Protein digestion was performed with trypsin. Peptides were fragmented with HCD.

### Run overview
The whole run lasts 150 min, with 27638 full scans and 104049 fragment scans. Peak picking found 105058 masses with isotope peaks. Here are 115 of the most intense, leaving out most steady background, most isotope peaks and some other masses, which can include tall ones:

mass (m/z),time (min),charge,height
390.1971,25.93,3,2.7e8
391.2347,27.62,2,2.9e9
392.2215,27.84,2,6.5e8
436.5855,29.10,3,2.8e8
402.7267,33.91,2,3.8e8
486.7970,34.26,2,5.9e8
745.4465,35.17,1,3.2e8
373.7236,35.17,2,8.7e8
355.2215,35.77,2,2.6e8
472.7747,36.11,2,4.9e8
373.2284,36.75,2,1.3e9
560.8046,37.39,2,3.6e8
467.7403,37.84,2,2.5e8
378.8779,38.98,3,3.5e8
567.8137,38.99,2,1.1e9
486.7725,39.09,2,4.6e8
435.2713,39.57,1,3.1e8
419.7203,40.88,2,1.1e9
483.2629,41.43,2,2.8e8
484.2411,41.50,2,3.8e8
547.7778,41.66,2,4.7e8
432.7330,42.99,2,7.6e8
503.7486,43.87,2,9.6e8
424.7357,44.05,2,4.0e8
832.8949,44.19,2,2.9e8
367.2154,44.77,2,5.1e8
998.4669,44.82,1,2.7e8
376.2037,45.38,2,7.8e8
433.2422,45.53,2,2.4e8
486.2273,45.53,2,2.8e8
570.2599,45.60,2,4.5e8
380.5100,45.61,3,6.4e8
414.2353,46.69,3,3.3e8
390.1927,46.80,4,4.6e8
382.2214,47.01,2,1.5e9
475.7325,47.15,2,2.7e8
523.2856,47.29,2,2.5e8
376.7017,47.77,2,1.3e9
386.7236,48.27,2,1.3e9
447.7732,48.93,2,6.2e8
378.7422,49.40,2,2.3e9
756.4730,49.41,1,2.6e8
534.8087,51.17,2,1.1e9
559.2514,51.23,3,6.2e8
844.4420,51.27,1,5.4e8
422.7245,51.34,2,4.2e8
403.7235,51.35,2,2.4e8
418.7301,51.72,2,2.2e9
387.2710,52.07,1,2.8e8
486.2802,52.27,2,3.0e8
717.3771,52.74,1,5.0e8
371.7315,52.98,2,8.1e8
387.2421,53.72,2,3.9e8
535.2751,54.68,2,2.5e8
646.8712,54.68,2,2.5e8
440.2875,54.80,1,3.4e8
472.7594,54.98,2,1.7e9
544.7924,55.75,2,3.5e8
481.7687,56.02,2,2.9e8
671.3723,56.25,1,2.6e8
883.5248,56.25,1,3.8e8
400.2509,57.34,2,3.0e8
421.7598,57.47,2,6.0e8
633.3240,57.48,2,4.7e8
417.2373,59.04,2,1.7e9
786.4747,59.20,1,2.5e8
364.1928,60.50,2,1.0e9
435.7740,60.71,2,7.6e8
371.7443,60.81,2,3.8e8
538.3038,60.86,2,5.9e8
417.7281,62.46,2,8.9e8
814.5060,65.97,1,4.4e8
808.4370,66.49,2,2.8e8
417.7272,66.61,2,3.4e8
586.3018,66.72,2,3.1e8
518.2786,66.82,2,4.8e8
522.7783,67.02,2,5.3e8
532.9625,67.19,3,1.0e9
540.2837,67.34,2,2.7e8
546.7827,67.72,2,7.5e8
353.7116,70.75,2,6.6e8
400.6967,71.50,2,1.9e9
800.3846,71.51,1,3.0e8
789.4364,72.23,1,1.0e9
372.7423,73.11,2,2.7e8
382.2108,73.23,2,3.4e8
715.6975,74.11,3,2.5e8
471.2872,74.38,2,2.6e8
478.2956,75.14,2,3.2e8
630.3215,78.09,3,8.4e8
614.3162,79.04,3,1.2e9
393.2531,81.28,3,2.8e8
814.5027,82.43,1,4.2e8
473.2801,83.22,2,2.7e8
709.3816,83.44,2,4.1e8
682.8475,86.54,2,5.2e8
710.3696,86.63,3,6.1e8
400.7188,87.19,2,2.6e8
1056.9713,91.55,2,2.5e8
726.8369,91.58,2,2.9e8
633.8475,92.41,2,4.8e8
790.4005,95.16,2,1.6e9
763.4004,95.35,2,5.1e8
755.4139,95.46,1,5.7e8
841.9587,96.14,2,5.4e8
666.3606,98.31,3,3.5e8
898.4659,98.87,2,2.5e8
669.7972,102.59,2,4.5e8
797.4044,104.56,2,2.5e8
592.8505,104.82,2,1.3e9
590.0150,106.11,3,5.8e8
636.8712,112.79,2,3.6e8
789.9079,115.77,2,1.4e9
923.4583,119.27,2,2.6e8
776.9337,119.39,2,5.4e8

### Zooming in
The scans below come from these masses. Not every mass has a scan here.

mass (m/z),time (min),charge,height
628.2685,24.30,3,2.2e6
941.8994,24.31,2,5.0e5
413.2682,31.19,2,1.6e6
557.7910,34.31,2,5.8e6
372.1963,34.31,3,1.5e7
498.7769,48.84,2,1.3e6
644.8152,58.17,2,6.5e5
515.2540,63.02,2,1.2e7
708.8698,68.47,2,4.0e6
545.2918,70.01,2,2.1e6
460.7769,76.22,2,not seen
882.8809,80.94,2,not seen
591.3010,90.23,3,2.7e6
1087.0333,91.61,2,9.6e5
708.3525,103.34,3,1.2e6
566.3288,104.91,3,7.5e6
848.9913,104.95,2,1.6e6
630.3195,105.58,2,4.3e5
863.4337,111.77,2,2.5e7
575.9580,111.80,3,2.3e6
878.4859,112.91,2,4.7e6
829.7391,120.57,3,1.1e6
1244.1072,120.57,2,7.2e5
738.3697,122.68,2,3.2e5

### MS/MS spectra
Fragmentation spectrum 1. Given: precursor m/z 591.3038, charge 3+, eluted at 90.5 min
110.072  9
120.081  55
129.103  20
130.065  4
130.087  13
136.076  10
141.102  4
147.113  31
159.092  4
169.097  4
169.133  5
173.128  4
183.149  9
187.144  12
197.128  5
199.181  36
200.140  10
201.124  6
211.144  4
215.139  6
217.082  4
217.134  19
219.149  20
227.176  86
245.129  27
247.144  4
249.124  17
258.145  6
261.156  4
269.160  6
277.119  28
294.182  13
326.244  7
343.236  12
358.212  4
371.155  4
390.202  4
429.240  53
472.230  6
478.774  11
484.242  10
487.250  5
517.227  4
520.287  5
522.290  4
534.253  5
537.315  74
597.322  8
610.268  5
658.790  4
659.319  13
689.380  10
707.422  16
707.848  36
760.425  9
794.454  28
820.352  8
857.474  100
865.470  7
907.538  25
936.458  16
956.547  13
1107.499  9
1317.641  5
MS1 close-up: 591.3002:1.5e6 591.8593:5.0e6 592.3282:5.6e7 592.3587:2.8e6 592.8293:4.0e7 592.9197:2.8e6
Matched peaks: 820.352 = y6, 1107.499 = y9 +SSI, 1317.641 = y11 +PI, 659.319 = y11^2+, 707.848 = y12^2+ +P, 245.129 = b2 +PF, 358.212 = b3 +L, 217.134 = a2, 110.072 = H immonium, 120.081 = F immonium, 136.076 = Y immonium
Interpretation: PFLPPISSIGYHQC(+57.02)R
Reliability: 45%

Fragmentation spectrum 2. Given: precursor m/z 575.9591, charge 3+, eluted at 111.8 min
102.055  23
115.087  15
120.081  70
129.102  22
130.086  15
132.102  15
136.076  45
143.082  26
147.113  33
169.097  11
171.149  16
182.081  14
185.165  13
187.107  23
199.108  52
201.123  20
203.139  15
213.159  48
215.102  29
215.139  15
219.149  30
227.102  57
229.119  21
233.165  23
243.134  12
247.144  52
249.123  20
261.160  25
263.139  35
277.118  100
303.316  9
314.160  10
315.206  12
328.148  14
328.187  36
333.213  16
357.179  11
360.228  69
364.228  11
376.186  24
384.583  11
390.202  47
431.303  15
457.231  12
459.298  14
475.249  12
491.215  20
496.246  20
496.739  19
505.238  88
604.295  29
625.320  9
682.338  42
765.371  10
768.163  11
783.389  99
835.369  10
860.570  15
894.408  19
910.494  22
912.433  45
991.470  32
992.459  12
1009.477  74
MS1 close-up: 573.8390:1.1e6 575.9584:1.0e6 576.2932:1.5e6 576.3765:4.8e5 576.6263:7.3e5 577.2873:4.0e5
Matched peaks: 147.113 = y1 +K, 333.213 = y3 +SV, 625.320 = y5 +EY, 682.338 = y6 +G, 783.389 = y7 +T, 912.433 = y8 +E, 1009.477 = y9 +P, 505.238 = y9^2+, 215.102 = b2 +VD, 328.187 = b3 +I, 475.249 = b4 +F, 604.295 = b5 +E, 129.102 = y1-18, 130.086 = y1-17, 315.206 = y3-18, 765.371 = y7-18, 894.408 = y8-18, 991.470 = y9-18, 992.459 = y9-17, 496.246 = y9-18^2+, 496.739 = y9-17^2+, 187.107 = a2, 199.108 = internal PE-28, 201.123 = internal DI-28, 215.139 = internal EI-28, 227.102 = internal PE, 229.119 = internal DI, 233.165 = internal IF-28, 243.134 = internal EI, 249.123 = internal FE-28, 261.160 = internal IF, 277.118 = internal FE, 328.148 = internal PET, 376.186 = internal DIF, 390.202 = internal IFE, 102.055 = E immonium, 120.081 = F immonium, 136.076 = Y immonium
Interpretation: VDIFEIPETGEYSVK
Reliability: 99%

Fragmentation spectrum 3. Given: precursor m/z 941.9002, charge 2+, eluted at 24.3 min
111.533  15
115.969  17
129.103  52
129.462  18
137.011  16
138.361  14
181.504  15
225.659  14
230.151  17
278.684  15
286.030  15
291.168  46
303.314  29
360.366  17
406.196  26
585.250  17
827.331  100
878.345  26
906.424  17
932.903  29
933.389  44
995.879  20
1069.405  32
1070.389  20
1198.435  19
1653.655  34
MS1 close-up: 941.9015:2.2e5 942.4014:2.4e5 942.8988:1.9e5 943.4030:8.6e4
Matched peaks: 291.168 = y3 +SGK, 406.196 = y4 +D, 1069.405 = y10, 1198.435 = y11 +E, 1653.655 = y15, 827.331 = y15^2+, 230.151 = b2 +KT, 129.103 = y1-18, 932.903 = precursor-18^2+, 933.389 = precursor-17^2+, 585.250 = internal PTQEE
Interpretation: KTPTQEEGC(+57.02)NC(+57.02)ATDSGK
Reliability: 90%

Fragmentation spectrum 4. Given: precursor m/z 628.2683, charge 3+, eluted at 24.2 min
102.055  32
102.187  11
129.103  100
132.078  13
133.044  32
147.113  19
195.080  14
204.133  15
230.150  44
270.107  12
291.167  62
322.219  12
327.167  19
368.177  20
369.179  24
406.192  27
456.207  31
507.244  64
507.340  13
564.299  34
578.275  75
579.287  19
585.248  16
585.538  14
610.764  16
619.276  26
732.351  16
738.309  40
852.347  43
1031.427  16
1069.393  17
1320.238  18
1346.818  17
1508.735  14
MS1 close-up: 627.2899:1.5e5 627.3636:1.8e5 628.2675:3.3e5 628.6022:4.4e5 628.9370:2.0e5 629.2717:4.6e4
Same neutral mass as scan 3, at another charge and at about the same time. Shared peaks include that scan's b2, y3, y4 and y10.
Matched peaks: 147.113 = y1 +K, 204.133 = y2 +G, 291.167 = y3 +S, 406.192 = y4 +D, 507.244 = y5 +T, 578.275 = y6 +A, 738.309 = y7 +C(+57.02), 852.347 = y8 +N, 1069.393 = y10 +GC(+57.02), 230.150 = b2 +KT, 1031.427 = b9, 129.103 = y1-18, 327.167 = internal PTQ, 456.207 = internal PTQE, 585.248 = internal PTQEE, 102.055 = E immonium, 133.044 = C(cam) immonium
Interpretation: KTPTQEEGC(+57.02)NC(+57.02)ATDSGK
Reliability: 99%

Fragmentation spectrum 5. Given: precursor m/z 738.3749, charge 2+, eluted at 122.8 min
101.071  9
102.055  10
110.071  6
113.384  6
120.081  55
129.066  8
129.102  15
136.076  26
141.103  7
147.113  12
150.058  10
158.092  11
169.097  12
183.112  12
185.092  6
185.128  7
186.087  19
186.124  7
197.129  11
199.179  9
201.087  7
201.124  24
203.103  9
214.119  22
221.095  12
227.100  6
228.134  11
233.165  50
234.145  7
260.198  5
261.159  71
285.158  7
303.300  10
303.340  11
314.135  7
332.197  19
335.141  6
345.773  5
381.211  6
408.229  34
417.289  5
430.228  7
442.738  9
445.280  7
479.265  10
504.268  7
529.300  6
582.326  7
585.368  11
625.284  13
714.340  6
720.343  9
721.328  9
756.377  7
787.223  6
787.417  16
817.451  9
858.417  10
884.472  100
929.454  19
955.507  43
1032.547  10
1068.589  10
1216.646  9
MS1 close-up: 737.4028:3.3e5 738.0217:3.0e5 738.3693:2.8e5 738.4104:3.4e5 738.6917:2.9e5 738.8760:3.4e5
Matched peaks: 150.058 = y1 +M, 221.095 = y2 +A, 335.141 = y3 +N, 203.103 = b2 +TT, 430.228 = b4 +VQ, 529.300 = b5 +V, 858.417 = b8 +AEE, 929.454 = b9 +A, 185.092 = b2-18, 582.326 = b6-18, 101.071 = Q immonium, 102.055 = E immonium
Interpretation: TTVQVAEEAIVNAM
Reliability: 90%

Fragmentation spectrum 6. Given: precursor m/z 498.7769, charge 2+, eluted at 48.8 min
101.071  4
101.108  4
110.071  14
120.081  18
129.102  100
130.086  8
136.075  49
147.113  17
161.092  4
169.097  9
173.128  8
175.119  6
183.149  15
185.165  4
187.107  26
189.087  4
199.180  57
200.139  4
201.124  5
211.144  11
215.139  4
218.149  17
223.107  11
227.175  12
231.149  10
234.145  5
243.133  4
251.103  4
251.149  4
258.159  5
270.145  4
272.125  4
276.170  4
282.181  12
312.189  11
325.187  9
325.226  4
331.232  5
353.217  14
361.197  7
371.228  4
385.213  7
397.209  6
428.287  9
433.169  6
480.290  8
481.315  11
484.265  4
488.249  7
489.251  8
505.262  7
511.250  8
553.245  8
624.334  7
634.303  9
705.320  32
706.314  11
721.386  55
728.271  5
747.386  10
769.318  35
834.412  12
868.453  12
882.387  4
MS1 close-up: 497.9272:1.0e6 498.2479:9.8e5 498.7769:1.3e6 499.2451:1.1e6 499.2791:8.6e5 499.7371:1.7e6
Matched peaks: 147.113 = y1 +K, 234.145 = y2 +S, 397.209 = y3 +Y, 511.250 = y4 +N, 624.334 = y5 +L, 721.386 = y6 +P, 361.197 = y6^2+, 868.453 = y7 +F, 276.170 = b2 +KF, 129.102 = y1-18, 130.086 = y1-17, 258.159 = b2-18, 101.108 = a1, 325.187 = internal PLN, 488.249 = internal PLNY, 120.081 = F immonium, 136.075 = Y immonium
Interpretation: KFPLNYSK
Reliability: 99%

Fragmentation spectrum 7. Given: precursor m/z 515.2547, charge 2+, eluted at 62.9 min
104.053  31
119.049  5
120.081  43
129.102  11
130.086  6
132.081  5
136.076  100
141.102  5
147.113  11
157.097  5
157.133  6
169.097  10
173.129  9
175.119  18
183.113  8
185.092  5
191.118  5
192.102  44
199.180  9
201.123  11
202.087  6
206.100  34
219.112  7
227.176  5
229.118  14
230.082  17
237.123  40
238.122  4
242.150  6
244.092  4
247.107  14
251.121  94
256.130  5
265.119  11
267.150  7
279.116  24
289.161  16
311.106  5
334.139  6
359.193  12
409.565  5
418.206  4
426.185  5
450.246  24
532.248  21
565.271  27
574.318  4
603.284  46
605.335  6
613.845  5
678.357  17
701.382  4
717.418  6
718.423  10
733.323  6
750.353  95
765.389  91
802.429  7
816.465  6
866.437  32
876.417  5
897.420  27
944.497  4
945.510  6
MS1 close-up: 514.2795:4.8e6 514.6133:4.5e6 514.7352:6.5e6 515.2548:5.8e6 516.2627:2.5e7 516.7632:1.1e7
Matched peaks: 175.119 = y1 +R, 450.246 = y3 +QF, 565.271 = y4 +D, 678.357 = y5 +I, 765.389 = y6 +S, 866.437 = y7 +T, 265.119 = b2 +YT, 247.107 = b2-18, 334.139 = b3-18, 237.123 = a2, 120.081 = F immonium, 136.076 = Y immonium
Interpretation: YTSIDQFR
Reliability: 99%

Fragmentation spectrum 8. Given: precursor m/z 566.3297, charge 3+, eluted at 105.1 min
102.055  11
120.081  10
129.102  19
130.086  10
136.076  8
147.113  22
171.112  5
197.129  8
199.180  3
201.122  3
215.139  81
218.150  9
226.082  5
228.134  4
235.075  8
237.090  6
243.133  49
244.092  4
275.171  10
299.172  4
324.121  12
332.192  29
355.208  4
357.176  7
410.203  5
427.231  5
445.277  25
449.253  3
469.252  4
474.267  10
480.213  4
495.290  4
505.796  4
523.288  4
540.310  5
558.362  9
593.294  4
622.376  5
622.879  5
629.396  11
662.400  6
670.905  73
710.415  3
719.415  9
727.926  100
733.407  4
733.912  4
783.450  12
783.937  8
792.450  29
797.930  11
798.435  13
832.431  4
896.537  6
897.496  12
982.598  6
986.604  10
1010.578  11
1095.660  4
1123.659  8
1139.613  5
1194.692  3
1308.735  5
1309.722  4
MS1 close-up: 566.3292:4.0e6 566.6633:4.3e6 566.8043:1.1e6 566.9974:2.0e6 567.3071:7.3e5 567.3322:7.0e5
Matched peaks: 147.113 = y1 +K, 218.150 = y2 +A, 275.171 = y3 +G, 332.192 = y4 +G, 445.277 = y5 +L, 558.362 = y6 +I, 629.396 = y7 +A, 986.604 = y10 +PFL, 622.376 = y12^2+ +TR, 670.905 = y13^2+ +P, 727.926 = y14^2+ +N, 792.450 = y15^2+ +E, 243.133 = b2 +LE, 357.176 = b3 +N, 1139.613 = b10, 129.102 = y1-18, 130.086 = y1-17, 201.122 = y2-17, 719.415 = y14-17^2+, 783.450 = y15-18^2+, 783.937 = y15-17^2+, 469.252 = b8-18^2+, 215.139 = a2, 171.112 = internal LG, 226.082 = internal EN-18, 228.134 = internal LGG, 244.092 = internal EN, 299.172 = internal LGGA, 355.208 = internal PTR, 102.055 = E immonium, 120.081 = F immonium, 622.879 = y12^2+ M+1
Interpretation: LENPTRPFLAILGGAK
Reliability: 99%

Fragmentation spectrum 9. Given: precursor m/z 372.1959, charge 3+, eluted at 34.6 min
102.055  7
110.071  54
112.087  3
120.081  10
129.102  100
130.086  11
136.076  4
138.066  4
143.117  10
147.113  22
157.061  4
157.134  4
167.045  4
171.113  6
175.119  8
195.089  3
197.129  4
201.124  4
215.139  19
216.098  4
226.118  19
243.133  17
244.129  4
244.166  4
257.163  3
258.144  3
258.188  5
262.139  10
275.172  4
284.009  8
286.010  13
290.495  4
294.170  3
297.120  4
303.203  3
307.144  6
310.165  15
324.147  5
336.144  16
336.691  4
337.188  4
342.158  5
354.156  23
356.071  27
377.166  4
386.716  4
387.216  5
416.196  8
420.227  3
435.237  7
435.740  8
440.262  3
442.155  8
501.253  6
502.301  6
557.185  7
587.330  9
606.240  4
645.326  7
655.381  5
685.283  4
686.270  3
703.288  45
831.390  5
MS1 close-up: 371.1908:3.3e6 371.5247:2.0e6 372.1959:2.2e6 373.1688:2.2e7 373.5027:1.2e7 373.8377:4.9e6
Matched peaks: 147.113 = y1 +K, 262.139 = y2 +D, 377.166 = y3 +D, 606.240 = y5 +ND, 703.288 = y6 +P, 831.390 = y7 +K, 416.196 = y7^2+, 501.253 = y9^2+ +GL, 171.113 = b2 +IG, 129.102 = y1-18, 130.086 = y1-17, 244.129 = y2-18, 685.283 = y6-18, 686.270 = y6-17, 143.117 = a2, 442.155 = internal PNDD, 557.185 = internal PNDDD
Interpretation: IGLKPNDDDK
Reliability: 99%

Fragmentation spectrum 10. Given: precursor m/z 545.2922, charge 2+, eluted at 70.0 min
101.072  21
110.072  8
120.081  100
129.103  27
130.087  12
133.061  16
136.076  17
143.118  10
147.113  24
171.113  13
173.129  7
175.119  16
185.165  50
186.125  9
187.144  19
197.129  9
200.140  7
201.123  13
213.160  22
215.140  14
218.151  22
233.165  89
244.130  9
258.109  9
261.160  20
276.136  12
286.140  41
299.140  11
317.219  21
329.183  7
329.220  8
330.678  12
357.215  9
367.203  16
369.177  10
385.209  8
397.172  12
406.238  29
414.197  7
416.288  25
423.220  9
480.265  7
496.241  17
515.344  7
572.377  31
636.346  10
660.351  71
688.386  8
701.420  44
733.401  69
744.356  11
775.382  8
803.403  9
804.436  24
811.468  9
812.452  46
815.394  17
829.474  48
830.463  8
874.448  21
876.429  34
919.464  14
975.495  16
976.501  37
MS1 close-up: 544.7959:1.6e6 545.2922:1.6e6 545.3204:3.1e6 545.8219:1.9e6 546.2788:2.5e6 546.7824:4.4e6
Matched peaks: no ion series assigned
Interpretation: unidentified

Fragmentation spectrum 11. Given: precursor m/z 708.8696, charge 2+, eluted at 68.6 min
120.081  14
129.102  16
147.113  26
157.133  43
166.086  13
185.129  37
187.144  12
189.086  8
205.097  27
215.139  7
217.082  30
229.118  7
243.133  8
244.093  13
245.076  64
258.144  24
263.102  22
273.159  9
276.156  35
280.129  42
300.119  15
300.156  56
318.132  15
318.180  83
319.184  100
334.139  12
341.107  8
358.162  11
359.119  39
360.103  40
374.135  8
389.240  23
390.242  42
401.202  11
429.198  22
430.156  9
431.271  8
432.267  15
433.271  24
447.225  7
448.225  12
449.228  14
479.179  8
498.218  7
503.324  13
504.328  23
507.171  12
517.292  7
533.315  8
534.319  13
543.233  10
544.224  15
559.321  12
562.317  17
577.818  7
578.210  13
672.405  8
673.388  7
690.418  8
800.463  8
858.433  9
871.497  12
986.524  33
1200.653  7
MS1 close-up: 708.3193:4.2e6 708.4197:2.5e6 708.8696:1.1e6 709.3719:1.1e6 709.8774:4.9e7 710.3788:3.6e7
Matched peaks: 147.113 = y1 +K, 559.321 = y5, 672.405 = y6 +I, 800.463 = y7 +Q, 871.497 = y8 +A, 986.524 = y9 +D, 1200.653 = y11 +TI, 217.082 = b2 +SE, 318.132 = b3 +T, 129.102 = y1-18, 300.119 = b3-18, 189.086 = a2
Interpretation: SETIDAQINQGLK
Reliability: 90%

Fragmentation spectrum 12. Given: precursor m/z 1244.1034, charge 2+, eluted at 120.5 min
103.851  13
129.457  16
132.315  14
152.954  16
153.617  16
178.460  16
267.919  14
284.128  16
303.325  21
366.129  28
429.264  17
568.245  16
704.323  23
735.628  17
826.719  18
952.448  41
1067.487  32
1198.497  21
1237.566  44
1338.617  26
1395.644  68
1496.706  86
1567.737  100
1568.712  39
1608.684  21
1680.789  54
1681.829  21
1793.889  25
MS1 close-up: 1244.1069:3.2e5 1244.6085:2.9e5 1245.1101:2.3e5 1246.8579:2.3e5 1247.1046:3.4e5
Matched peaks: 704.323 = y7, 952.448 = y9 +TF, 1067.487 = y10 +D, 1237.566 = y12 +GI, 1338.617 = y13 +T, 1395.644 = y14 +G, 1496.706 = y15 +T, 1567.737 = y16 +A, 1680.789 = y17 +L, 1793.889 = y18 +L, 366.129 = b3 +YSD
Interpretation: YSDLNTLLATGTGIDTFGNTGEAR
Reliability: 90%

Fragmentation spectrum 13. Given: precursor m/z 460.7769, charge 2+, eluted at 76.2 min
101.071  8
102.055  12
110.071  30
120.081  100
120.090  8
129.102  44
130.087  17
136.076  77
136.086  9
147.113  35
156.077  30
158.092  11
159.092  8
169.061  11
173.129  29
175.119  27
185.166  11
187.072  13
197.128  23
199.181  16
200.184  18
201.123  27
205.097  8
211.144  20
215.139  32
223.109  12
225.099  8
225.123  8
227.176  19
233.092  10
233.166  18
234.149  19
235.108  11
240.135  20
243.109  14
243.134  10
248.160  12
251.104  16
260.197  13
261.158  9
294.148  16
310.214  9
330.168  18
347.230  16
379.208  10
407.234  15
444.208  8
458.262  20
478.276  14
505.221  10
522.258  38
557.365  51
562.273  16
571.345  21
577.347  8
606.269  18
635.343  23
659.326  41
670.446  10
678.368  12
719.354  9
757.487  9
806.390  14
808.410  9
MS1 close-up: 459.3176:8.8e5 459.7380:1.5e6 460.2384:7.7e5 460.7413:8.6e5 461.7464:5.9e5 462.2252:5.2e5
Matched peaks: 147.113 = y1 +K, 248.160 = y2 +T, 347.230 = y3 +V, 557.365 = y5 +PI, 670.446 = y6 +I, 757.487 = y7 +S, 251.104 = b2 +YS, 129.102 = y1-18, 130.087 = y1-17, 233.092 = b2-18, 223.109 = a2, 310.214 = internal PIV, 136.076 = Y immonium
Interpretation: YSIPIVTK
Reliability: 90%

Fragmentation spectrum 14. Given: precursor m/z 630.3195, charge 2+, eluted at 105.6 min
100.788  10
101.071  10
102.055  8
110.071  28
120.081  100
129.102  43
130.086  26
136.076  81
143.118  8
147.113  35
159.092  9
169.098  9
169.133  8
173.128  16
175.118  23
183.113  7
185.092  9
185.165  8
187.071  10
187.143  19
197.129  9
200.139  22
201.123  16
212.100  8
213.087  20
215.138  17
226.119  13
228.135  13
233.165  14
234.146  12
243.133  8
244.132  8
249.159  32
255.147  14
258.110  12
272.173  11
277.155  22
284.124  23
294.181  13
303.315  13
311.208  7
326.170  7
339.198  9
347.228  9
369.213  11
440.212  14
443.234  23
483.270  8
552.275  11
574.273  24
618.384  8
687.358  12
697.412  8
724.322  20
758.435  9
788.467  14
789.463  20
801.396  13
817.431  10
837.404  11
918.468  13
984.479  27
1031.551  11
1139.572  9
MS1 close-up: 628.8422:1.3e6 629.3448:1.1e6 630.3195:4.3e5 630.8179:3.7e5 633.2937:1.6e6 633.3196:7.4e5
Matched peaks: no ion series assigned
Interpretation: unidentified

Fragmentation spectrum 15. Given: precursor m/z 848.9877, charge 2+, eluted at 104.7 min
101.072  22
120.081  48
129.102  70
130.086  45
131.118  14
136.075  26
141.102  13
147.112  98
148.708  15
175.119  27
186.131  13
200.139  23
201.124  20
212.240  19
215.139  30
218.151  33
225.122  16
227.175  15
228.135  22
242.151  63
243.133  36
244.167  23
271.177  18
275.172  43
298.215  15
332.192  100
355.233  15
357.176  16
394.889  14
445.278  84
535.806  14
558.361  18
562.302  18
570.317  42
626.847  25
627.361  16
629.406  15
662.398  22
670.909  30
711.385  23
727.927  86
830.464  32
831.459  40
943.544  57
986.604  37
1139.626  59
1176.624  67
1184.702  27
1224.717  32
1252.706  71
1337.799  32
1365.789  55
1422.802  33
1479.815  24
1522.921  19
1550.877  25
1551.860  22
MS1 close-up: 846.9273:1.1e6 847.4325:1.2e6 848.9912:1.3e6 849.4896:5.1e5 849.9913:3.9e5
Same neutral mass as scan 8, at another charge and at about the same time. Recurring here: scan 8's y3, y4, y5, y6, y7, y10, y13^2+ and y14^2+.
Matched peaks: 147.112 = y1 +K, 218.151 = y2 +A, 275.172 = y3 +G, 332.192 = y4 +G, 445.278 = y5 +L, 558.361 = y6 +I, 629.406 = y7 +A, 986.604 = y10 +PFL, 670.909 = y13^2+ +PTR, 727.927 = y14^2+ +N, 243.133 = b2 +LE, 357.176 = b3 +N, 711.385 = b6 +PTR, 1139.626 = b10, 570.317 = b10^2+, 1252.706 = b11 +I, 626.847 = b11^2+, 1365.789 = b12 +L, 1422.802 = b13 +G, 1479.815 = b14 +G, 1550.877 = b15 +A, 129.102 = y1-18, 130.086 = y1-17, 200.139 = y2-18, 201.124 = y2-17, 662.398 = y13-17^2+, 225.122 = b2-18, 215.139 = a2, 1224.717 = a11, 1337.799 = a12, 227.175 = internal IL, 228.135 = internal LGG, 298.215 = internal LAI, 355.233 = internal AILG, 120.081 = F immonium
Interpretation: LENPTRPFLAILGGAK
Reliability: 99%

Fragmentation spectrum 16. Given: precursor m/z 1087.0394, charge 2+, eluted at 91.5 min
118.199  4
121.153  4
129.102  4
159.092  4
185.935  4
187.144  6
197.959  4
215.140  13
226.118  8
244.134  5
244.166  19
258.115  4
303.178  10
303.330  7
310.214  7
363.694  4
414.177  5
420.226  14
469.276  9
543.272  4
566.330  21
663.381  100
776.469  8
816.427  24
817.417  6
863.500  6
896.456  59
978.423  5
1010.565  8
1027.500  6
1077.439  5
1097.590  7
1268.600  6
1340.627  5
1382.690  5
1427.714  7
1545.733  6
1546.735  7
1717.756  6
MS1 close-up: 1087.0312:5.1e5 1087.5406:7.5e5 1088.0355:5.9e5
Matched peaks: 244.166 = y2 +PK, 469.276 = y4 +PQ, 566.330 = y5 +P, 663.381 = y6 +P, 776.469 = y7 +L, 863.500 = y8 +S, 1010.565 = y9 +F, 1097.590 = y10 +S, 1427.714 = y13 +SNE, 215.140 = b2 +IT, 129.102 = y1-18, 310.214 = b3-18, 187.144 = a2, 226.118 = internal PQ, 420.226 = internal PPPQ
Interpretation: ITIESSDSNESFSLPPPQPK
Reliability: 99%

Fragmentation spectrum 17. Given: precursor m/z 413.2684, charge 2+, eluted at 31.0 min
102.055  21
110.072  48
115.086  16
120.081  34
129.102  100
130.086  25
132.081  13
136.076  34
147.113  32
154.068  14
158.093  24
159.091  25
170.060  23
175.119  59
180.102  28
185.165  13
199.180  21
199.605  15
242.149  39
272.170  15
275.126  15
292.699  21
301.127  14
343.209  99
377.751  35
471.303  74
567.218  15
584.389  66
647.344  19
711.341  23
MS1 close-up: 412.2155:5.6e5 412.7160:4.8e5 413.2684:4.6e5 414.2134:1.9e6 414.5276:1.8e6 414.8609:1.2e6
Matched peaks: no ion series assigned
Interpretation: unidentified

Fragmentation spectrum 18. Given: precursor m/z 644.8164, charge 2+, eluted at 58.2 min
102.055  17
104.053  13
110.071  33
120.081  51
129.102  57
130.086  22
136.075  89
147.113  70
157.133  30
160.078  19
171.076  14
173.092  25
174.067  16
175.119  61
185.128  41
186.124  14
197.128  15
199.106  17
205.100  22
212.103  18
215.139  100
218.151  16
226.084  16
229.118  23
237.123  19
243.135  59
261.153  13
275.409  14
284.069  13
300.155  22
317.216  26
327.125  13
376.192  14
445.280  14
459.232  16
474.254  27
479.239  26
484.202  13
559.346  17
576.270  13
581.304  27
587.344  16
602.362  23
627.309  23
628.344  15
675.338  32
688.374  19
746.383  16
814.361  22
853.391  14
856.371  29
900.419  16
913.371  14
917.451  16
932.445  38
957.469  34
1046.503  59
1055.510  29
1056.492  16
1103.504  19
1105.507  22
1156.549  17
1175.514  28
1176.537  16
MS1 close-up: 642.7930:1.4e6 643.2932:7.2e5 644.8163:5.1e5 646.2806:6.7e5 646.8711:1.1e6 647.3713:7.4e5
Matched peaks: 147.113 = y1 +K, 317.216 = y3 +AV, 559.346 = y5 +LE, 688.374 = y6 +E, 932.445 = y8 +DE, 1046.503 = y9 +N, 243.135 = b2 +IE, 129.102 = y1-18, 130.086 = y1-17, 215.139 = a2, 300.155 = internal EAV, 102.055 = E immonium
Interpretation: IENDEELEAVK
Reliability: 85%

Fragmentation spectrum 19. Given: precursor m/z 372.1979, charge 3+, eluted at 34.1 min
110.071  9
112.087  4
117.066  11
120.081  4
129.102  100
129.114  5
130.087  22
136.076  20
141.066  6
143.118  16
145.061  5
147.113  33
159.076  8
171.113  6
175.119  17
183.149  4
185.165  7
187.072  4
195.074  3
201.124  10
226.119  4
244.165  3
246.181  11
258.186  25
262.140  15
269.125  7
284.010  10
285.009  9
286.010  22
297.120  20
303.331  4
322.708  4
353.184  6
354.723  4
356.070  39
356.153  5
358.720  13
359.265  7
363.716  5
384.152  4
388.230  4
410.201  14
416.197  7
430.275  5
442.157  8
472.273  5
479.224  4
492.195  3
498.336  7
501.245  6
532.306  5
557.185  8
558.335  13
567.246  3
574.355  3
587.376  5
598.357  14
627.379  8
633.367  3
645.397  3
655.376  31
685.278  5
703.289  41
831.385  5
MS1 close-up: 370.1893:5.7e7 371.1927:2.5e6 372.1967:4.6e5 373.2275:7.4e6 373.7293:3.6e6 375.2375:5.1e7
The same precursor as scan 9. Shared peaks include scan 9's b2, y1, y2, y6, y7, y7^2+ and y9^2+.
Matched peaks: 147.113 = y1 +K, 262.140 = y2 +D, 492.195 = y4 +DD, 703.289 = y6 +PN, 831.385 = y7 +K, 416.197 = y7^2+, 501.245 = y9^2+ +GL, 171.113 = b2 +IG, 129.102 = y1-18, 130.087 = y1-17, 685.278 = y6-18, 143.118 = a2, 442.157 = internal PNDD, 557.185 = internal PNDDD
Interpretation: IGLKPNDDDK
Reliability: 99%

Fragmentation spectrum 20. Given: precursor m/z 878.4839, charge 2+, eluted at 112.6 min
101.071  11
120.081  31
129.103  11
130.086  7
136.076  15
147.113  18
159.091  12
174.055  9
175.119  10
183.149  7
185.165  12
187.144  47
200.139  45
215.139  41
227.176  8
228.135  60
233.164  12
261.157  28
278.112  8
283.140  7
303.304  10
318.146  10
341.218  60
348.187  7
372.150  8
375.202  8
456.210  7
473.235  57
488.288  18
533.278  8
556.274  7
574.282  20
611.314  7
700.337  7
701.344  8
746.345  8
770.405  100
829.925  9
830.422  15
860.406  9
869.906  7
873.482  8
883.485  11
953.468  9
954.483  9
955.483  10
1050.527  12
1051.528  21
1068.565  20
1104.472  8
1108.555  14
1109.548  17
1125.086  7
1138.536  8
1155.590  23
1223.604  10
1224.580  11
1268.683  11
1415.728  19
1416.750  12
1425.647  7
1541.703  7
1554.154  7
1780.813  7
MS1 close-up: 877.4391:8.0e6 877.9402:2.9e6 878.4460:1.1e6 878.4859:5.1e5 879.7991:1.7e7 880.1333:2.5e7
Matched peaks: 147.113 = y1 +K, 261.157 = y2 +N, 473.235 = y4 +PD, 574.282 = y5 +T, 770.405 = y7 +PV, 883.485 = y8 +I, 1068.565 = y10 +GQ, 1155.590 = y11 +S, 1268.683 = y12 +L, 228.135 = b2 +NL, 341.218 = b3 +I, 488.288 = b4 +F, 873.482 = b8, 129.103 = y1-18, 130.086 = y1-17, 456.210 = y4-17, 556.274 = y5-18, 1051.528 = y10-17, 200.139 = a2, 227.176 = internal LI, 101.071 = Q immonium, 120.081 = F immonium
Interpretation: NLIFLSGQIPVTPDNK
Reliability: 99%

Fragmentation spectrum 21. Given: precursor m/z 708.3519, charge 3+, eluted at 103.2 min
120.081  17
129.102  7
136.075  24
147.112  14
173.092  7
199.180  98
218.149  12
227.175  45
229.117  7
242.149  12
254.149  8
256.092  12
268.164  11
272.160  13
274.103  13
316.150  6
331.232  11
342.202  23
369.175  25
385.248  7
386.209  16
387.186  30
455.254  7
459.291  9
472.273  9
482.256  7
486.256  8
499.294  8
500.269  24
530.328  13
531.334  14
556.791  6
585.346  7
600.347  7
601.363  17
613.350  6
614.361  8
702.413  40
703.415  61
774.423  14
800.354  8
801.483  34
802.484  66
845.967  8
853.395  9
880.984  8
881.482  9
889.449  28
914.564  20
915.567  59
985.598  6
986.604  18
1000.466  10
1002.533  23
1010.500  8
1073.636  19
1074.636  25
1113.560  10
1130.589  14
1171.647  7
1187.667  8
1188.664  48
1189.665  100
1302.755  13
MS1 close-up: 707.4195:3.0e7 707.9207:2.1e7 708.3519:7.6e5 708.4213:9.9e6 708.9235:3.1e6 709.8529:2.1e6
Matched peaks: 147.112 = y1 +K, 853.395 = y7, 1000.466 = y8 +F, 1113.560 = y9 +L, 800.354 = b7, 1010.500 = b9 +PL, 129.102 = y1-18, 120.081 = F immonium, 136.075 = Y immonium
Interpretation: VDGVHYEPLLFNDNSYLK
Reliability: 90%

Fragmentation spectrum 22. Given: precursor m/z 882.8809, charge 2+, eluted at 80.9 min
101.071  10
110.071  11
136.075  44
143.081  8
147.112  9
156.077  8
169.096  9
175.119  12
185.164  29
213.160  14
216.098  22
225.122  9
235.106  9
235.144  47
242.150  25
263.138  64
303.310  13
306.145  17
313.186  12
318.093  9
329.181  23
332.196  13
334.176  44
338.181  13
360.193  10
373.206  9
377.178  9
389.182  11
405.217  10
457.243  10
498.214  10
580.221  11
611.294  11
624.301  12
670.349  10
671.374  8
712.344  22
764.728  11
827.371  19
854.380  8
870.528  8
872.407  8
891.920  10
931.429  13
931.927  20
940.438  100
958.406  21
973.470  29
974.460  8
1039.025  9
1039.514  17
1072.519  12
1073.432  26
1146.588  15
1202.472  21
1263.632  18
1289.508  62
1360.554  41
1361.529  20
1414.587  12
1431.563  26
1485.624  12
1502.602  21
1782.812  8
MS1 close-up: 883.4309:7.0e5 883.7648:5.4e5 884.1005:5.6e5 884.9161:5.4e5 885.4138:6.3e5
Matched peaks: 175.119 = y1 +R, 338.181 = y2 +Y, 498.214 = y3 +C(+57.02), 611.294 = y4 +L, 712.344 = y5 +T, 827.371 = y6 +D, 958.406 = y7 +M, 1073.432 = y8 +D, 1202.472 = y9 +E, 1289.508 = y10 +S, 1360.554 = y11 +A, 1431.563 = y12 +A, 1502.602 = y13 +A, 263.138 = b2 +VY, 334.176 = b3 +A, 405.217 = b4 +A, 1414.587 = y12-17, 1485.624 = y13-17, 235.144 = a2, 143.081 = internal AA, 235.106 = internal YA, 306.145 = internal YAA, 377.178 = internal YAAA, 136.075 = Y immonium
Interpretation: VYAAASEDMDTLC(+57.02)YR
Reliability: 99%

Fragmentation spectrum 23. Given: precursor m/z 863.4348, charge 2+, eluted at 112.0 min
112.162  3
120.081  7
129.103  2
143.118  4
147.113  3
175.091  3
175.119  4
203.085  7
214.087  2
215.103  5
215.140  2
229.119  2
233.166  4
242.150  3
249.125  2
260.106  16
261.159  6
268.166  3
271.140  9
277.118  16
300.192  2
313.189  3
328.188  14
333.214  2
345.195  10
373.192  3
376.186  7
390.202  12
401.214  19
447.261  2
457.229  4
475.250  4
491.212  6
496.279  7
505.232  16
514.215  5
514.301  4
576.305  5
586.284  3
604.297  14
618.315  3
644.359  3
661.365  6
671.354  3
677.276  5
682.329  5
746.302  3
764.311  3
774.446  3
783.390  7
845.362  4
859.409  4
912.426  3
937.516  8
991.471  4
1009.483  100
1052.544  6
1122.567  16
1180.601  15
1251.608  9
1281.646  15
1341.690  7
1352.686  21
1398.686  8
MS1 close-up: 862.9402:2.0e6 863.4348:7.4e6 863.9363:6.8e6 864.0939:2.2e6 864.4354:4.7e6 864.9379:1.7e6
Same neutral mass as scan 2, in a different charge state and at about the same time. Recurring here: scan 2's b4, b5, y1, y3, y6, y7, y8 and y9.
Matched peaks: 147.113 = y1 +K, 333.214 = y3 +SV, 496.279 = y4 +Y, 682.329 = y6 +GE, 783.390 = y7 +T, 912.426 = y8 +E, 1009.483 = y9 +P, 1122.567 = y10 +I, 1251.608 = y11 +E, 1398.686 = y12 +F, 215.103 = b2 +VD, 328.188 = b3 +I, 475.250 = b4 +F, 604.297 = b5 +E, 129.103 = y1-18, 991.471 = y9-18, 586.284 = b5-18, 300.192 = a3, 447.261 = a4, 576.305 = a5, 229.119 = internal DI, 233.166 = internal IF-28, 249.125 = internal FE-28, 261.159 = internal IF, 277.118 = internal FE, 376.186 = internal DIF, 390.202 = internal IFE, 505.232 = internal DIFE, 514.215 = internal PETGE, 677.276 = internal PETGEY, 120.081 = F immonium
Interpretation: VDIFEIPETGEYSVK
Reliability: 99%

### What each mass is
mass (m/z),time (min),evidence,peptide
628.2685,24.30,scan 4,KTPTQEEGC(+57.02)NC(+57.02)ATDSGK
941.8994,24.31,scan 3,KTPTQEEGC(+57.02)NC(+57.02)ATDSGK
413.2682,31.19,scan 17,no label
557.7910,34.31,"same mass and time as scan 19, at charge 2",IGLKPNDDDK
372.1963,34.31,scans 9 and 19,IGLKPNDDDK
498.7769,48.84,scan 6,KFPLNYSK
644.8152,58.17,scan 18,IENDEELEAVK
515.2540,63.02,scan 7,YTSIDQFR
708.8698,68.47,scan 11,SETIDAQINQGLK
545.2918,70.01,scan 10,no label
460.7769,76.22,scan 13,YSIPIVTK
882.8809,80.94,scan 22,VYAAASEDMDTLC(+57.02)YR
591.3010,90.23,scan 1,PFLPPISSIGYHQC(+57.02)R (only a guess)
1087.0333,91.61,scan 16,ITIESSDSNESFSLPPPQPK
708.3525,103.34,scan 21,VDGVHYEPLLFNDNSYLK
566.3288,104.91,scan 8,LENPTRPFLAILGGAK
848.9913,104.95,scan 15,LENPTRPFLAILGGAK
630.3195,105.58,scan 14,no label
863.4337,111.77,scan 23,VDIFEIPETGEYSVK
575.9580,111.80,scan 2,VDIFEIPETGEYSVK
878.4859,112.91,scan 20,NLIFLSGQIPVTPDNK
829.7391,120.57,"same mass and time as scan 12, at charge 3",YSDLNTLLATGTGIDTFGNTGEAR
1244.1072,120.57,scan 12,YSDLNTLLATGTGIDTFGNTGEAR
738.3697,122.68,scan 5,TTVQVAEEAIVNAM